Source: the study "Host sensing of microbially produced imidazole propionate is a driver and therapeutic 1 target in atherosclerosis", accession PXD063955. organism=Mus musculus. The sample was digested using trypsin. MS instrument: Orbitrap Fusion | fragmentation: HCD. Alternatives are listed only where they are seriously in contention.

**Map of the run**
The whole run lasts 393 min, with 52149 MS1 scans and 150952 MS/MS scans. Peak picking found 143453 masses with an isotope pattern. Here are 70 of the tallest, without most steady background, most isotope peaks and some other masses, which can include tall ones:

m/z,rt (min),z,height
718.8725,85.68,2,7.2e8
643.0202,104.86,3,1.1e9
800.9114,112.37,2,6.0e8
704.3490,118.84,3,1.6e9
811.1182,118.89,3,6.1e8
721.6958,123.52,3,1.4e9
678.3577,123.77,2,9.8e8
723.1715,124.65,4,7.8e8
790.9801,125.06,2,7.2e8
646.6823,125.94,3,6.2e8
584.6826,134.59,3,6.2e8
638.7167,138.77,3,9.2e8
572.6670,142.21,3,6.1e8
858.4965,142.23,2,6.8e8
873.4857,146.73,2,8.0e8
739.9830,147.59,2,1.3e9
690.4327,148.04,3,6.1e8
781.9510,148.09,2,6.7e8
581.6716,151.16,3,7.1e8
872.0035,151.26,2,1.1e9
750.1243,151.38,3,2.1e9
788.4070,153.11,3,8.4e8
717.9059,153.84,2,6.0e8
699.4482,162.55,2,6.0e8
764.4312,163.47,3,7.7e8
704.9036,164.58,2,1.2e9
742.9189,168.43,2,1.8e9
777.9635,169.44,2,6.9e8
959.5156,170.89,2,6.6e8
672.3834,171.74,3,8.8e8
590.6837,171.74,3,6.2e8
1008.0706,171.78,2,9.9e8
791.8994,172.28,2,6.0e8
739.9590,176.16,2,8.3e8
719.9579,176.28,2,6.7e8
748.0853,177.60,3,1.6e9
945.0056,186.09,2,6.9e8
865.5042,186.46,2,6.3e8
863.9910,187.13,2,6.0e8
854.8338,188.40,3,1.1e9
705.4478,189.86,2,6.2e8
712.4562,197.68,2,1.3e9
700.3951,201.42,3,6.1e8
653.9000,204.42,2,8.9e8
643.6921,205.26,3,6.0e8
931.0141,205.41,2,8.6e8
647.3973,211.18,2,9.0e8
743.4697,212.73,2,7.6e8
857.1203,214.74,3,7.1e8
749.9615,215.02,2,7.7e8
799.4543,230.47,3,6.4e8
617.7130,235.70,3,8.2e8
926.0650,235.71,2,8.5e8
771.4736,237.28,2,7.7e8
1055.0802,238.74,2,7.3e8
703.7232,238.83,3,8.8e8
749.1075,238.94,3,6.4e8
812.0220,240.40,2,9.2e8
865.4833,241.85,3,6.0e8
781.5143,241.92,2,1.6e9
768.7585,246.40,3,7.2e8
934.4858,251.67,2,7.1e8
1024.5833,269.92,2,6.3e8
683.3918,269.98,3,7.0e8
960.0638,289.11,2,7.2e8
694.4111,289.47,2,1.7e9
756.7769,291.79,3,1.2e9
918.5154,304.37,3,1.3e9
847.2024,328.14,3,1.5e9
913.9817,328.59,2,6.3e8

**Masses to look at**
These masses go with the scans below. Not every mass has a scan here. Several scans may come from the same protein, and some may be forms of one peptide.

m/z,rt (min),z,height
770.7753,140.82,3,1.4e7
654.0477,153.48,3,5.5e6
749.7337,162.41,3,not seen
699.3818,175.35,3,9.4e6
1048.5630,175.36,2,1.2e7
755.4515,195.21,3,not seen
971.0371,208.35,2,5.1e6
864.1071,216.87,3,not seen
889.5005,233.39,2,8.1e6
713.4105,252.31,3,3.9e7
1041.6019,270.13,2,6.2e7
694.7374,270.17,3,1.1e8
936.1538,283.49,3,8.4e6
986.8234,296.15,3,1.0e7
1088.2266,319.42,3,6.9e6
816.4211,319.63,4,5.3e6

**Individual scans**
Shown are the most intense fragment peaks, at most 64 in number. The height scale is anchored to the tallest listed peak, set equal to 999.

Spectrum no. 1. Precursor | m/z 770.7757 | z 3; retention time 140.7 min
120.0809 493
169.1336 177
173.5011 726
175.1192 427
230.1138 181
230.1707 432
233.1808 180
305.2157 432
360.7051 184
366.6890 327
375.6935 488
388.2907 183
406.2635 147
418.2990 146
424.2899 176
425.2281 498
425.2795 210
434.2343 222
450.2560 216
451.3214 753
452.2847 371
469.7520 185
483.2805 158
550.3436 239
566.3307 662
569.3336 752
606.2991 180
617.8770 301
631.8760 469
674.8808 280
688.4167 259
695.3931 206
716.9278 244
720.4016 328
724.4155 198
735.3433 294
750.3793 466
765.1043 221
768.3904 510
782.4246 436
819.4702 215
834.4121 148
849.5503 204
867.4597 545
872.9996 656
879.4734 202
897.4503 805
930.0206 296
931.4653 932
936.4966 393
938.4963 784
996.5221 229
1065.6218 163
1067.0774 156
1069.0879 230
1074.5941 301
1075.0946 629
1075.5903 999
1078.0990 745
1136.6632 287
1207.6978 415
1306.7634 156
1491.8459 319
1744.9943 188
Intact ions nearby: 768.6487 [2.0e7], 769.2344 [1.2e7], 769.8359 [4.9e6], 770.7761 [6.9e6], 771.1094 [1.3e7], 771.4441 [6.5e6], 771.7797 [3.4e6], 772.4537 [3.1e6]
Top hit: (+304.21)-FNPGVGQVAATDEIK(+304.21)R, probability 99%
Source protein: E3 ubiquitin-protein ligase UBR2 (Ubr2, Q6WKZ8)
Assignments: y1 = 175.12 | y4 = 849.55 | y4²⁺ = 425.28 | y6 = 1065.62 | y7 = 1136.66 | y8 = 1207.70 | y9 = 1306.76 | y11 = 1491.85 | y14 = 1744.99 | y14²⁺ = 873.00 | y15²⁺ = 930.02 | b1 = 452.28 | b2 = 566.33 | b4 = 720.40 | b5 = 819.47 | a1 = 424.29 | precursor-NH3³⁺ = 765.10 | Imm-F = 120.08 | intact tag = 305.22

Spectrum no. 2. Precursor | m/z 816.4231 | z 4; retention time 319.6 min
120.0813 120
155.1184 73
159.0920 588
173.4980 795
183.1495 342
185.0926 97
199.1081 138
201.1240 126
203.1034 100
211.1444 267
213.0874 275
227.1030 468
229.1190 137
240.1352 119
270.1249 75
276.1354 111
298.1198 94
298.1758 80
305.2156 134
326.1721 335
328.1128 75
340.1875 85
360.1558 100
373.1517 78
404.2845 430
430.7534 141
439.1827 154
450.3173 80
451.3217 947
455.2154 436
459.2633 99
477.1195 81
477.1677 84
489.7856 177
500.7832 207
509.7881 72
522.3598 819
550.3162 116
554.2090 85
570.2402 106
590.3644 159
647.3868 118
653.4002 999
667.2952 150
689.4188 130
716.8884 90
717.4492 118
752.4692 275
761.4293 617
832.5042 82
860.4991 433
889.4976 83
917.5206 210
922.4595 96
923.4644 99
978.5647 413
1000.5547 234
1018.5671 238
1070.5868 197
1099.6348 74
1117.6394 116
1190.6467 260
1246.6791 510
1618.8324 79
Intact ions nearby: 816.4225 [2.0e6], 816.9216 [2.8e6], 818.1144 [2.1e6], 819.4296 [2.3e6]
Top hit: (+304.21)-VWGNVGTVEWADPIEDPDPEVMAK(+304.21), probability 99%
Source protein: Heterogeneous nuclear ribonucleoprotein Q (Syncrip, Q7TMK9)
Assignments: y1 = 451.32 | y2 = 522.36 | y3 = 653.40 | y4 = 752.47 | y6 = 978.56 | y6²⁺ = 489.79 | y8 = 1190.65 | b1 = 404.28 | b2 = 590.36 | b3 = 647.39 | b4 = 761.43 | b5 = 860.50 | b6 = 917.52 | b7 = 1018.57 | b8 = 1117.64 | b9 = 1246.68 | b12 = 1618.83 | b7-H2O = 1000.55 | b8-H2O = 1099.63 | a5 = 832.50 | internal-PI-CO = 183.15 | internal-DP-CO = 185.09 | internal-PE-CO = 199.11 | internal-TV = 201.12 | internal-PI = 211.14 | internal-DP = 213.09 | internal-PE = 227.10 | internal-VE = 229.12 | internal-DPI = 326.17 | internal-DPD = 328.11 | internal-PIE = 340.19 | internal-WAD = 373.15 | internal-PDPE = 439.18 | internal-DPIE = 455.22 | internal-PIEDPD = 667.30 | Imm-W = 159.09 | intact tag = 305.22

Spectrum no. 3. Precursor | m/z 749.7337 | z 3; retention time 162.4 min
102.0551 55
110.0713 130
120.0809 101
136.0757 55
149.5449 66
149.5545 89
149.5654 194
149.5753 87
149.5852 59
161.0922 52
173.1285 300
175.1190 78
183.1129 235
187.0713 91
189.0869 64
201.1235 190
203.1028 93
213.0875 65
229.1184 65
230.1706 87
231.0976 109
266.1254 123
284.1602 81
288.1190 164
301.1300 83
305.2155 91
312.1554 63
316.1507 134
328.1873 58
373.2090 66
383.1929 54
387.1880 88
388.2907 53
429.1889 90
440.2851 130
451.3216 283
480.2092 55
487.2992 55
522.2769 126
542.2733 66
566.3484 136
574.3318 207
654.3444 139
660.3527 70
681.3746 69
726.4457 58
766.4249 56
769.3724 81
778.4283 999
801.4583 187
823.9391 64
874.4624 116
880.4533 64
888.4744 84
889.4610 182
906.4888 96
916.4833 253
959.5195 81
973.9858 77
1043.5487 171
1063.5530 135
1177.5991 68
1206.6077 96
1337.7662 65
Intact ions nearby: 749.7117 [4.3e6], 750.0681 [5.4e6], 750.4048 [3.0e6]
Top hit: VTEGLTDVILYHQPDDK(+304.21), probability 99%
Source protein: Heterogeneous nuclear ribonucleoprotein Q (Syncrip, Q7TMK9)
Assignments: y1 = 451.32 | y2 = 566.35 | y3 = 681.37 | y4 = 778.43 | y5 = 906.49 | y6 = 1043.55 | y6²⁺ = 522.28 | y7 = 1206.61 | y8²⁺ = 660.35 | y10²⁺ = 766.42 | y11²⁺ = 823.94 | y12²⁺ = 874.46 | y14²⁺ = 959.52 | b2 = 201.12 | b4 = 387.19 | y5-H2O = 888.47 | y5-NH3 = 889.46 | b2-H2O = 183.11 | b3-H2O = 312.16 | a2 = 173.13 | internal-EG = 187.07 | internal-TE-CO = 203.10 | internal-PD = 213.09 | internal-TE = 231.10 | internal-HQ = 266.13 | internal-TEG = 288.12 | internal-YH = 301.13 | internal-TDV = 316.15 | internal-DVI = 328.19 | internal-YHQ = 429.19 | internal-LYHQ = 542.27 | Imm-E = 102.06 | Imm-H = 110.07 | Imm-Y = 136.08 | intact tag = 305.22

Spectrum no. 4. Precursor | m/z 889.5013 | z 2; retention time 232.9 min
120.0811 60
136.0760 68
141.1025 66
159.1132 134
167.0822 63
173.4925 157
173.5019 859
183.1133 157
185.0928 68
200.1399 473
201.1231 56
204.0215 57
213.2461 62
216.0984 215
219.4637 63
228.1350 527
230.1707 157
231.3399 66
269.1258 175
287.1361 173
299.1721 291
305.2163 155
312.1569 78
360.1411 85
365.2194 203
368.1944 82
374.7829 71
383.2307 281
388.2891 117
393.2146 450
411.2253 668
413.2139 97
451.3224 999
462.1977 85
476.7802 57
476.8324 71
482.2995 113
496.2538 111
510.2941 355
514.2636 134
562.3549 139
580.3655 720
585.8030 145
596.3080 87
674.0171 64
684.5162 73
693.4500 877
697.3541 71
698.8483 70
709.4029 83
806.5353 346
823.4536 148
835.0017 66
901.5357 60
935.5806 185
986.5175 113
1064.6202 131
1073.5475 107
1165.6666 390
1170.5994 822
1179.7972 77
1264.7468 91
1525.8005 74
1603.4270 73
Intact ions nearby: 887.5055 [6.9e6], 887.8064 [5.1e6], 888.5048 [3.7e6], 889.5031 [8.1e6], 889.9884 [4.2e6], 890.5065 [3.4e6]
Top hit: NLANTVTEEILEK(+304.21), probability 99%
Source protein: Heterogeneous nuclear ribonucleoprotein Q (Syncrip, Q7TMK9)
Assignments: y1 = 451.32 | y2 = 580.37 | y3 = 693.45 | y4 = 806.54 | y5 = 935.58 | y6 = 1064.62 | y7 = 1165.67 | y8 = 1264.75 | b2 = 228.14 | b3 = 299.17 | b4 = 413.21 | b5 = 514.26 | y2-H2O = 562.35 | b5-H2O = 496.25 | b6-NH3 = 596.31 | b7-NH3 = 697.35 | a2 = 200.14 | internal-TV-H2O = 183.11 | internal-TV = 201.12 | internal-NT = 216.10 | internal-ANT-H2O = 269.13 | internal-ANT = 287.14 | internal-TEE = 360.14 | intact tag = 305.22

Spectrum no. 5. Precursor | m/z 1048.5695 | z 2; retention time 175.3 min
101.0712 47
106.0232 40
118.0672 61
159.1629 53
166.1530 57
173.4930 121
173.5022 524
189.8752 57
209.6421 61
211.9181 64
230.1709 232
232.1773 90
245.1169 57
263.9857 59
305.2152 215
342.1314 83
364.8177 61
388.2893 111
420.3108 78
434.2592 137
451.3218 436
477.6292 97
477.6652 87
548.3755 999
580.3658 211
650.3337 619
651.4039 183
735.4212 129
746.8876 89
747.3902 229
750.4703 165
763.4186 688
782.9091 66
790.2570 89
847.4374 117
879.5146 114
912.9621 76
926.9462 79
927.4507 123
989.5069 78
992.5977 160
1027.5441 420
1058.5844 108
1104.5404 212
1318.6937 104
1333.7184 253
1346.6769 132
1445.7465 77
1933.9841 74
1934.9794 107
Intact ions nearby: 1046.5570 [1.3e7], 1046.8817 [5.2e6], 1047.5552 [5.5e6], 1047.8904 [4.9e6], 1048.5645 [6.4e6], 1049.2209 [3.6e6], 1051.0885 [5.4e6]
Top hit: (+304.21)-ESELPEDLEVAEK(+304.21), probability 99%
Source protein: E3 ubiquitin-protein ligase UBR2 (Ubr2, Q6WKZ8)
Assignments: y1 = 451.32 | y2 = 580.37 | y3 = 651.40 | y4 = 750.47 | y5 = 879.51 | y6 = 992.60 | y9 = 1333.72 | b1 = 434.26 | b3 = 650.33 | b4 = 763.42 | b6 = 989.51 | b7 = 1104.54 | b9 = 1346.68 | b10 = 1445.75 | a4 = 735.42 | internal-PED = 342.13 | intact tag = 305.22

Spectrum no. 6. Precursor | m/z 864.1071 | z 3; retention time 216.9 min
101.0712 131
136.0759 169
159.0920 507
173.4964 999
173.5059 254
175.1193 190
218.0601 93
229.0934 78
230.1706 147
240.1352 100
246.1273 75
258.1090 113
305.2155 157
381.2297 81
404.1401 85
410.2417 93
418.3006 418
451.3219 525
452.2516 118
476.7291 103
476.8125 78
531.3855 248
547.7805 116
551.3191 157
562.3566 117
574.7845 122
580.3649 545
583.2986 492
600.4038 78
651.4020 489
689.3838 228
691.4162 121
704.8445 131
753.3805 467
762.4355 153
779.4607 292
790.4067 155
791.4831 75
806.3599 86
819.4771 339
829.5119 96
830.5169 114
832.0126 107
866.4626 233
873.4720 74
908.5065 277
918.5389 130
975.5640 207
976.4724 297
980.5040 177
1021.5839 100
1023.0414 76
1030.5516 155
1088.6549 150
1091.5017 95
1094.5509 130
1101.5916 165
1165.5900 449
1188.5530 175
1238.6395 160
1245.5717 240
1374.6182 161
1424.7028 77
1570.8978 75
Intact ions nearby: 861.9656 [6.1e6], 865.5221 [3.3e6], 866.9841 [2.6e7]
Top hit: (+304.21)-ILC(+57.02)QVGLQEGPDGENSSLVDR, probability 99%
Source protein: E3 ubiquitin-protein ligase UBR2 (Ubr2, Q6WKZ8)
Assignments: y1 = 175.12 | y7 = 790.41 | y9 = 976.47 | y10 = 1091.50 | y11 = 1188.55 | y12 = 1245.57 | y13 = 1374.62 | b1 = 418.30 | b2 = 531.39 | b3 = 691.42 | b4 = 819.48 | b5 = 918.54 | b6 = 975.56 | b7 = 1088.65 | a4 = 791.48 | Imm-Q = 101.07 | intact tag = 305.22
Probable second peptide in the scan: (+304.21)-M(+15.99)VSDINNAWGC(+57.02)LEQAEK(+304.21) (3+), giving y1 = 451.32 | b2 = 551.32 | y2 = 580.36 | y3 = 651.40 | b4 = 753.38 | y4 = 779.46 | b5 = 866.46 | y5 = 908.51 | b6 = 980.50 | y6 = 1021.58 | b7 = 1094.55 | b8 = 1165.59 | y8 = 1238.64

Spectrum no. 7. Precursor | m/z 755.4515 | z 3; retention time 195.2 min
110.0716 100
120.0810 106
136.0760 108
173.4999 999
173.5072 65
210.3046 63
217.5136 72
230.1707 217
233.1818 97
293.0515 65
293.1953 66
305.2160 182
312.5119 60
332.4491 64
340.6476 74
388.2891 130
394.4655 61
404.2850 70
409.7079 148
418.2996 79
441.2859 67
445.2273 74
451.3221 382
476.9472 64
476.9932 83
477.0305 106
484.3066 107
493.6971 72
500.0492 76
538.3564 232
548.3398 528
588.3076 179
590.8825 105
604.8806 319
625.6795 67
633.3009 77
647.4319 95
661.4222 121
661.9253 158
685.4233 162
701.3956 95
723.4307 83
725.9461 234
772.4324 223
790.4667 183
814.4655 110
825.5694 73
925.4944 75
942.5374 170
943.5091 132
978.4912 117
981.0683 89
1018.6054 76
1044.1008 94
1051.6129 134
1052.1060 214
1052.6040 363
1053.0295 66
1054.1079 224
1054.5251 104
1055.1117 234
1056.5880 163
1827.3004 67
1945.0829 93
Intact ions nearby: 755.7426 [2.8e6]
Top hit: (+304.21)-TK(+304.21)EQILEEFSK(+304.21), probability 99%
Source protein: Heterogeneous nuclear ribonucleoprotein Q (Syncrip, Q7TMK9)
Assignments: y1 = 451.32 | y2 = 538.36 | y3 = 685.42 | y4 = 814.47 | y5 = 943.51 | y6 = 1056.59 | b3²⁺ = 484.31 | b4²⁺ = 548.34 | b5²⁺ = 604.88 | b6²⁺ = 661.42 | b7²⁺ = 725.95 | b8²⁺ = 790.47 | y5-H2O = 925.49 | Imm-F = 120.08 | intact tag = 305.22 | b6²⁺+i = 661.93

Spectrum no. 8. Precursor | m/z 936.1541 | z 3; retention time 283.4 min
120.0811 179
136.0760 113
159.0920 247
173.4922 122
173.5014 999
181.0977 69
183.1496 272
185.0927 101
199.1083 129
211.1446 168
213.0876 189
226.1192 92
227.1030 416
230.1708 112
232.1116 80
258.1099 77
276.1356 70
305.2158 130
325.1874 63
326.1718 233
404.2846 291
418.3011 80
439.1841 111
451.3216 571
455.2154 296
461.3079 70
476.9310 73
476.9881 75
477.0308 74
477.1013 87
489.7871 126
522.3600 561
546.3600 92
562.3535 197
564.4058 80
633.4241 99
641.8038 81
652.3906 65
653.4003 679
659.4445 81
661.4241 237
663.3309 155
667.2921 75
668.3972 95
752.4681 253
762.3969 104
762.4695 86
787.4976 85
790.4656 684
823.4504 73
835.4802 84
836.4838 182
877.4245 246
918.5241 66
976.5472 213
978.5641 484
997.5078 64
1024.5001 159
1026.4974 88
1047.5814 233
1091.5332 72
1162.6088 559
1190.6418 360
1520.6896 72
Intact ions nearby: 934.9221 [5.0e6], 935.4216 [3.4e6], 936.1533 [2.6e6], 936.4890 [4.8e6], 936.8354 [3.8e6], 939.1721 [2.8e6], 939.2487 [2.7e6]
Against scan 2, this peptide measures about 456.22 Da lighter. The peaks in common include scan 2's b1, y1, y2, y3, y4, y6, y6²⁺ and y8. Moved by the same mass: that scan's b6 to 461.31 (b2 here), b7 to 562.35 (b3 here), b8 to 661.42 (b4 here), b9 to 790.47 (b5 here), b12 to 1162.61 (b8 here).
Top hit: (+304.21)-VGTVEWADPIEDPDPEVMAK(+304.21), probability 99%
Source protein: Heterogeneous nuclear ribonucleoprotein Q (Syncrip, Q7TMK9)
Assignments: y1 = 451.32 | y2 = 522.36 | y3 = 653.40 | y4 = 752.47 | y6 = 978.56 | y6²⁺ = 489.79 | y8 = 1190.64 | b1 = 404.28 | b2 = 461.31 | b3 = 562.35 | b4 = 661.42 | b5 = 790.47 | b6 = 976.55 | b7 = 1047.58 | b8 = 1162.61 | a4 = 633.42 | a5 = 762.47 | internal-PI-CO = 183.15 | internal-DP-CO = 185.09 | internal-PE-CO = 199.11 | internal-PI = 211.14 | internal-DP = 213.09 | internal-PE = 227.10 | internal-DPI = 326.17 | internal-PDPE = 439.18 | internal-DPIE = 455.22 | internal-PIEDPD = 667.29 | Imm-W = 159.09 | intact tag = 305.22

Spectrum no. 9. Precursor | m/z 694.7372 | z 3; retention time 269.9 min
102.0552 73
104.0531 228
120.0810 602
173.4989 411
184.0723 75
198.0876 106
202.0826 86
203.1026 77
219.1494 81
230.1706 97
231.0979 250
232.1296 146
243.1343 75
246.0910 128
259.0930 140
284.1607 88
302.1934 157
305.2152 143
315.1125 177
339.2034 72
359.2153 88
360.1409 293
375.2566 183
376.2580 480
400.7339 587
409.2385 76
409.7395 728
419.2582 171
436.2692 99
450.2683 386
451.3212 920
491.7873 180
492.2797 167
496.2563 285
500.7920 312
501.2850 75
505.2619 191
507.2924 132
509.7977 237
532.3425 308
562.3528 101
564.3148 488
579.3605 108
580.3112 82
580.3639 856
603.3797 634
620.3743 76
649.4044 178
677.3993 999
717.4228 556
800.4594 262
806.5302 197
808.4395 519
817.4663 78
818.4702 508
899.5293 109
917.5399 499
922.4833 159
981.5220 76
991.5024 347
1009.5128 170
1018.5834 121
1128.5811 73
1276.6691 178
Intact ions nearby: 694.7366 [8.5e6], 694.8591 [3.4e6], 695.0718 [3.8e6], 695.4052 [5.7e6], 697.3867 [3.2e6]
Relative to scan 4, the neutral mass is about 304.20 Da heavier. Shared peaks include that scan's y1, y2 and y4. Shifted by that mass: that scan's b2 to 532.34, b3 to 603.38, b4 to 717.42, b5 to 818.47.
Top hit: (+304.21)-NLANTVTEEILEK(+304.21), probability 99%
Source protein: Heterogeneous nuclear ribonucleoprotein Q (Syncrip, Q7TMK9)
Assignments: y1 = 451.32 | y2 = 580.36 | y4 = 806.53 | b1 = 419.26 | b2 = 532.34 | b3 = 603.38 | b4 = 717.42 | b5 = 818.47 | b6 = 917.54 | b7 = 1018.58 | b9 = 1276.67 | y2-H2O = 562.35 | b5-H2O = 800.46 | b6-H2O = 899.53 | internal-TEE = 360.14 | Imm-E = 102.06 | intact tag = 305.22

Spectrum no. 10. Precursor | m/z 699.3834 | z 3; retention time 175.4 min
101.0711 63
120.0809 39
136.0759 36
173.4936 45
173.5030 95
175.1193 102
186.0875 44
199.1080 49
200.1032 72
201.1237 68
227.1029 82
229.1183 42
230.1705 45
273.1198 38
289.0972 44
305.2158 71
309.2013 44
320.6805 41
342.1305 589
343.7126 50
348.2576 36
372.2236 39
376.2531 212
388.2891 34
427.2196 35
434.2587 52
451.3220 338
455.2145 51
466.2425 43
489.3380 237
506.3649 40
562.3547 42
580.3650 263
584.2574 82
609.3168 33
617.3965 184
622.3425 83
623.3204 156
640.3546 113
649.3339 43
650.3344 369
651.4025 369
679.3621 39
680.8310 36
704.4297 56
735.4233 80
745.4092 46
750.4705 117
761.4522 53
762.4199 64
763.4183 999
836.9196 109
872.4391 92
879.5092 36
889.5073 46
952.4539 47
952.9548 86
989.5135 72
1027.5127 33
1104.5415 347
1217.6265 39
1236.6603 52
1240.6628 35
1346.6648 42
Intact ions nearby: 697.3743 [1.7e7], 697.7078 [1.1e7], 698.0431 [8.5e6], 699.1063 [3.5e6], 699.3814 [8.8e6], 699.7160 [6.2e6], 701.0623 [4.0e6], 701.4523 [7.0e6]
The same neutral mass as scan 5, at another charge and at about the same time. Recurring here: scan 5's b6, b7, b9, y1, y2, y3, y4 and y5.
Top hit: (+304.21)-ESELPEDLEVAEK(+304.21), probability 99%
Source protein: E3 ubiquitin-protein ligase UBR2 (Ubr2, Q6WKZ8)
Assignments: y1 = 451.32 | y2 = 580.37 | y3 = 651.40 | y4 = 750.47 | y5 = 879.51 | y8 = 1236.66 | b1 = 434.26 | b3 = 650.33 | b4 = 763.42 | b6 = 989.51 | b7 = 1104.54 | b8 = 1217.63 | b9 = 1346.66 | y2-H2O = 562.35 | b4-H2O = 745.41 | a3 = 622.34 | a4 = 735.42 | internal-PE-CO = 199.11 | internal-DL-CO = 201.12 | internal-PE = 227.10 | internal-DL = 229.12 | internal-PED = 342.13 | internal-SELP = 427.22 | internal-LPED = 455.21 | internal-PEDLE = 584.26 | intact tag = 305.22
Probable second peptide in the scan: (+304.21)-ALQSGQC(+57.02)AGAALDVFTEEPPRDR (4+), giving y1 = 175.12 | b2 = 489.34 | b3 = 617.40 | y5 = 640.35 | b4 = 704.43 | b5 = 761.45 | b6 = 889.51

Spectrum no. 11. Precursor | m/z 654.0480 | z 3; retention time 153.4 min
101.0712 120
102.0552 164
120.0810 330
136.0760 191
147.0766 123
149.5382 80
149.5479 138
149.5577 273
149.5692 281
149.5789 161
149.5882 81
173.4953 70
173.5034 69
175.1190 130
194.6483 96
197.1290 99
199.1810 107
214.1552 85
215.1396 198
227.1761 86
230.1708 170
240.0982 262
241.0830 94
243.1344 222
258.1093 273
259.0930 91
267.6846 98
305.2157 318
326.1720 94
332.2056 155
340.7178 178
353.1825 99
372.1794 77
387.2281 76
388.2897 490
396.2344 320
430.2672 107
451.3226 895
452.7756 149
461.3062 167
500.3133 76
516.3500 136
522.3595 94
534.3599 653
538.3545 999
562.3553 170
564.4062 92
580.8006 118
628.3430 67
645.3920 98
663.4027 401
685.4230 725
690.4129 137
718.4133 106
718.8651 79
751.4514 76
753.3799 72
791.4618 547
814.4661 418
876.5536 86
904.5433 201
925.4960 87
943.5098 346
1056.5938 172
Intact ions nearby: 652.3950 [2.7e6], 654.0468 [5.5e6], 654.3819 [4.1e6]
Compared with scan 7, this peptide measures about 304.21 Da lighter. Shared peaks include scan 7's y1, y2, y3, y4, y5 and y6. Shifted by that mass, divided by the ion's charge: that scan's b3²⁺ to 332.21, b4²⁺ to 396.23, b5²⁺ to 452.78.
Top hit: TK(+304.21)EQILEEFSK(+304.21), probability 99%
Source protein: Heterogeneous nuclear ribonucleoprotein Q (Syncrip, Q7TMK9)
Assignments: y1 = 451.32 | y2 = 538.35 | y3 = 685.42 | y4 = 814.47 | y5 = 943.51 | y6 = 1056.59 | b2 = 534.36 | b2²⁺ = 267.68 | b3 = 663.40 | b3²⁺ = 332.21 | b4 = 791.46 | b4²⁺ = 396.23 | b5 = 904.54 | b5²⁺ = 452.78 | y5-H2O = 925.50 | b2-H2O = 516.35 | b3-H2O = 645.39 | b4-H2O²⁺ = 387.23 | b6-H2O²⁺ = 500.31 | a5 = 876.55 | internal-IL-CO = 199.18 | internal-LE-CO = 215.14 | internal-IL = 227.18 | internal-EQ-H2O = 240.10 | internal-EE-H2O = 241.08 | internal-LE = 243.13 | internal-EQ = 258.11 | internal-EE = 259.09 | internal-LEE = 372.18 | internal-K(+304.21)E = 562.36 | internal-K(+304.21)EQ = 690.41 | Imm-Q = 101.07 | Imm-E = 102.06 | Imm-F = 120.08 | intact tag = 305.22

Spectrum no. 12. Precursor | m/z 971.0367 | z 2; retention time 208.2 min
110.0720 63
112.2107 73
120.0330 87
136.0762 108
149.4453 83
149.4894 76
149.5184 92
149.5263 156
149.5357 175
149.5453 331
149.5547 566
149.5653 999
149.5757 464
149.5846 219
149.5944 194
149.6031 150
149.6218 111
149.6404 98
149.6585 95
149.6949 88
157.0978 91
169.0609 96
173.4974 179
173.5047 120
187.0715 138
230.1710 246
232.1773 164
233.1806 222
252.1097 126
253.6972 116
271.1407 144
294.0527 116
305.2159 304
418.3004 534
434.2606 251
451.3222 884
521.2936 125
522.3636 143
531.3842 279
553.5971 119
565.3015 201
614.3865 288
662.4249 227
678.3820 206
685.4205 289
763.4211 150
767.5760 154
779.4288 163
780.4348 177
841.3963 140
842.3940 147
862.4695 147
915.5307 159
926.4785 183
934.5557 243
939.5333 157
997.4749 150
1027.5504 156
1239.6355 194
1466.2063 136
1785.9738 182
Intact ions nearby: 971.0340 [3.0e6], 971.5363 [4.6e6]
Top hit: (+304.21)-EMLTTFGTAAYK(+304.21), probability 99%
Source protein: E3 ubiquitin-protein ligase UBR2 (Ubr2, Q6WKZ8)
Assignments: y1 = 451.32 | y2 = 614.39 | y3 = 685.42 | b1 = 434.26 | b2 = 565.30 | b3 = 678.38 | b4 = 779.43 | b6 = 1027.55 | b5-H2O = 862.47 | Imm-Y = 136.08 | intact tag = 305.22

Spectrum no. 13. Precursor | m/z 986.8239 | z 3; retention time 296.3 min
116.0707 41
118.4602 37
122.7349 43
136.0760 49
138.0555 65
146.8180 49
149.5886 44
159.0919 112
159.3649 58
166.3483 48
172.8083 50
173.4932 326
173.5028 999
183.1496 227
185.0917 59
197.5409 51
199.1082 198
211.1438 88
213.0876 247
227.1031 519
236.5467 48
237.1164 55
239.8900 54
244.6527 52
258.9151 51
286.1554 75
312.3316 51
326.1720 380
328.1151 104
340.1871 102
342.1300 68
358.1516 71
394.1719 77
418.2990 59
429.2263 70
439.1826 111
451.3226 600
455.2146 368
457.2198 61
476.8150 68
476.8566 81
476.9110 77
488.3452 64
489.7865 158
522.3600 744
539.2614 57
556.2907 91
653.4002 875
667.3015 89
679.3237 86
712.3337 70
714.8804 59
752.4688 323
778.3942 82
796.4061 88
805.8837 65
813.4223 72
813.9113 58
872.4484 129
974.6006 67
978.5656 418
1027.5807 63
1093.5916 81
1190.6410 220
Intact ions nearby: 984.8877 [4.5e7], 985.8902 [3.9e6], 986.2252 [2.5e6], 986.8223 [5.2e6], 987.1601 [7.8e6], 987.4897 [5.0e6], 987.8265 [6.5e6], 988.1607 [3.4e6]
Compared with scan 2, this peptide measures about 304.21 Da lighter. Shared peaks include that scan's y1, y2, y3, y4, y6, y6²⁺ and y8. Moved by the same mass: that scan's b2 to 286.16, b4 to 457.22, b5 to 556.29, b8 to 813.42.
Top hit: VWGNVGTVEWADPIEDPDPEVMAK(+304.21), probability 90%
Source protein: Heterogeneous nuclear ribonucleoprotein Q (Syncrip, Q7TMK9)
Assignments: y1 = 451.32 | y2 = 522.36 | y3 = 653.40 | y4 = 752.47 | y6 = 978.57 | y6²⁺ = 489.79 | y7 = 1093.59 | y8 = 1190.64 | b2 = 286.16 | b4 = 457.22 | b5 = 556.29 | b8 = 813.42 | b5-NH3 = 539.26 | b8-NH3 = 796.41 | a4 = 429.23 | internal-PI-CO = 183.15 | internal-DP-CO = 185.09 | internal-PE-CO = 199.11 | internal-PI = 211.14 | internal-DP = 213.09 | internal-PE = 227.10 | internal-DPI = 326.17 | internal-DPD = 328.12 | internal-PIE = 340.19 | internal-EDP = 342.13 | internal-WGN = 358.15 | internal-PDPE = 439.18 | internal-DPIE = 455.21 | Imm-W = 159.09

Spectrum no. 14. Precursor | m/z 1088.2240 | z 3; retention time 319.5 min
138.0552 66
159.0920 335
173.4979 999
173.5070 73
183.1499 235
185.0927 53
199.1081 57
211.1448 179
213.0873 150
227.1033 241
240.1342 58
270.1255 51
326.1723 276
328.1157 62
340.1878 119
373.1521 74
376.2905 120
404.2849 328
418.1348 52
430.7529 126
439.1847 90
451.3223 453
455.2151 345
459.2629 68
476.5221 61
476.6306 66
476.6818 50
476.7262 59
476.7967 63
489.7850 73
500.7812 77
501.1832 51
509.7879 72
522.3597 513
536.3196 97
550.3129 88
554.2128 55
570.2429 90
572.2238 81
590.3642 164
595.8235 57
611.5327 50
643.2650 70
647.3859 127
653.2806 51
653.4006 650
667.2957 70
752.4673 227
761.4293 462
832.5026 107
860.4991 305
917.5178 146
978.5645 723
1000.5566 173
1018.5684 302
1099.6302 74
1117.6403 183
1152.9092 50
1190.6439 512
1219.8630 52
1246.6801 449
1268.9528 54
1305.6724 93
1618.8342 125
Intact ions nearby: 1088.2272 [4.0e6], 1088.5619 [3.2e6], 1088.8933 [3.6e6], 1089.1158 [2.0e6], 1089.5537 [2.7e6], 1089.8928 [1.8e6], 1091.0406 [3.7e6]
Same neutral mass as scan 2, in a different charge state and at about the same time. Recurring here: that scan's b12, y1, y2, y3, y4, y6, y6²⁺ and y8.
Top hit: (+304.21)-VWGNVGTVEWADPIEDPDPEVMAK(+304.21), probability 99%
Source protein: Heterogeneous nuclear ribonucleoprotein Q (Syncrip, Q7TMK9)
Assignments: y1 = 451.32 | y2 = 522.36 | y3 = 653.40 | y4 = 752.47 | y6 = 978.56 | y6²⁺ = 489.79 | y8 = 1190.64 | y8²⁺ = 595.82 | y9 = 1305.67 | b1 = 404.28 | b2 = 590.36 | b3 = 647.39 | b4 = 761.43 | b5 = 860.50 | b6 = 917.52 | b7 = 1018.57 | b8 = 1117.64 | b9 = 1246.68 | b12 = 1618.83 | b7-H2O = 1000.56 | b8-H2O = 1099.63 | a1 = 376.29 | a5 = 832.50 | internal-PI-CO = 183.15 | internal-DP-CO = 185.09 | internal-PE-CO = 199.11 | internal-PI = 211.14 | internal-DP = 213.09 | internal-PE = 227.10 | internal-DPI = 326.17 | internal-DPD = 328.12 | internal-PIE = 340.19 | internal-WAD = 373.15 | internal-PDPE = 439.18 | internal-DPIE = 455.22 | internal-PIEDPD = 667.30 | Imm-W = 159.09

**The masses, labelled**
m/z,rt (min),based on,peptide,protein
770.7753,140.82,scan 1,(+304.21)-FNPGVGQVAATDEIK(+304.21)R,Ubr2
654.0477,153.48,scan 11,TK(+304.21)EQILEEFSK(+304.21),Syncrip
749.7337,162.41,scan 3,VTEGLTDVILYHQPDDK(+304.21),Syncrip
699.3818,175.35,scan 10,(+304.21)-ESELPEDLEVAEK(+304.21),Ubr2
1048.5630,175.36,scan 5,(+304.21)-ESELPEDLEVAEK(+304.21),Ubr2
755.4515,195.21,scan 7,(+304.21)-TK(+304.21)EQILEEFSK(+304.21),Syncrip
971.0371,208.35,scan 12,(+304.21)-EMLTTFGTAAYK(+304.21),Ubr2
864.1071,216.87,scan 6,(+304.21)-ILC(+57.02)QVGLQEGPDGENSSLVDR,Ubr2
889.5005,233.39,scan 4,NLANTVTEEILEK(+304.21),Syncrip
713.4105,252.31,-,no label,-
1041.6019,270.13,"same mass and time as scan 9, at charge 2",(+304.21)-NLANTVTEEILEK(+304.21),Syncrip
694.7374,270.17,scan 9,(+304.21)-NLANTVTEEILEK(+304.21),Syncrip
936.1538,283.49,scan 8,(+304.21)-VGTVEWADPIEDPDPEVMAK(+304.21),Syncrip
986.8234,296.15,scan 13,VWGNVGTVEWADPIEDPDPEVMAK(+304.21),Syncrip
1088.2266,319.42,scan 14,(+304.21)-VWGNVGTVEWADPIEDPDPEVMAK(+304.21),Syncrip
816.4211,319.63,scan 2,(+304.21)-VWGNVGTVEWADPIEDPDPEVMAK(+304.21),Syncrip

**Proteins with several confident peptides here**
- Scans 1, 5, 6, 10 and 12: 4 peptides of E3 ubiquitin-protein ligase UBR2 (Ubr2, Q6WKZ8). These scans cover residues 211-223, 334-354, 765-780 and 1303-1314 of its 1755 residues.
- Scans 2, 3, 4, 7, 8, 9, 11, 13 and 14: 5 peptides of Heterogeneous nuclear ribonucleoprotein Q (Syncrip, Q7TMK9). These scans cover residues 255-282, 313-336 and 344-356 of its 623 residues.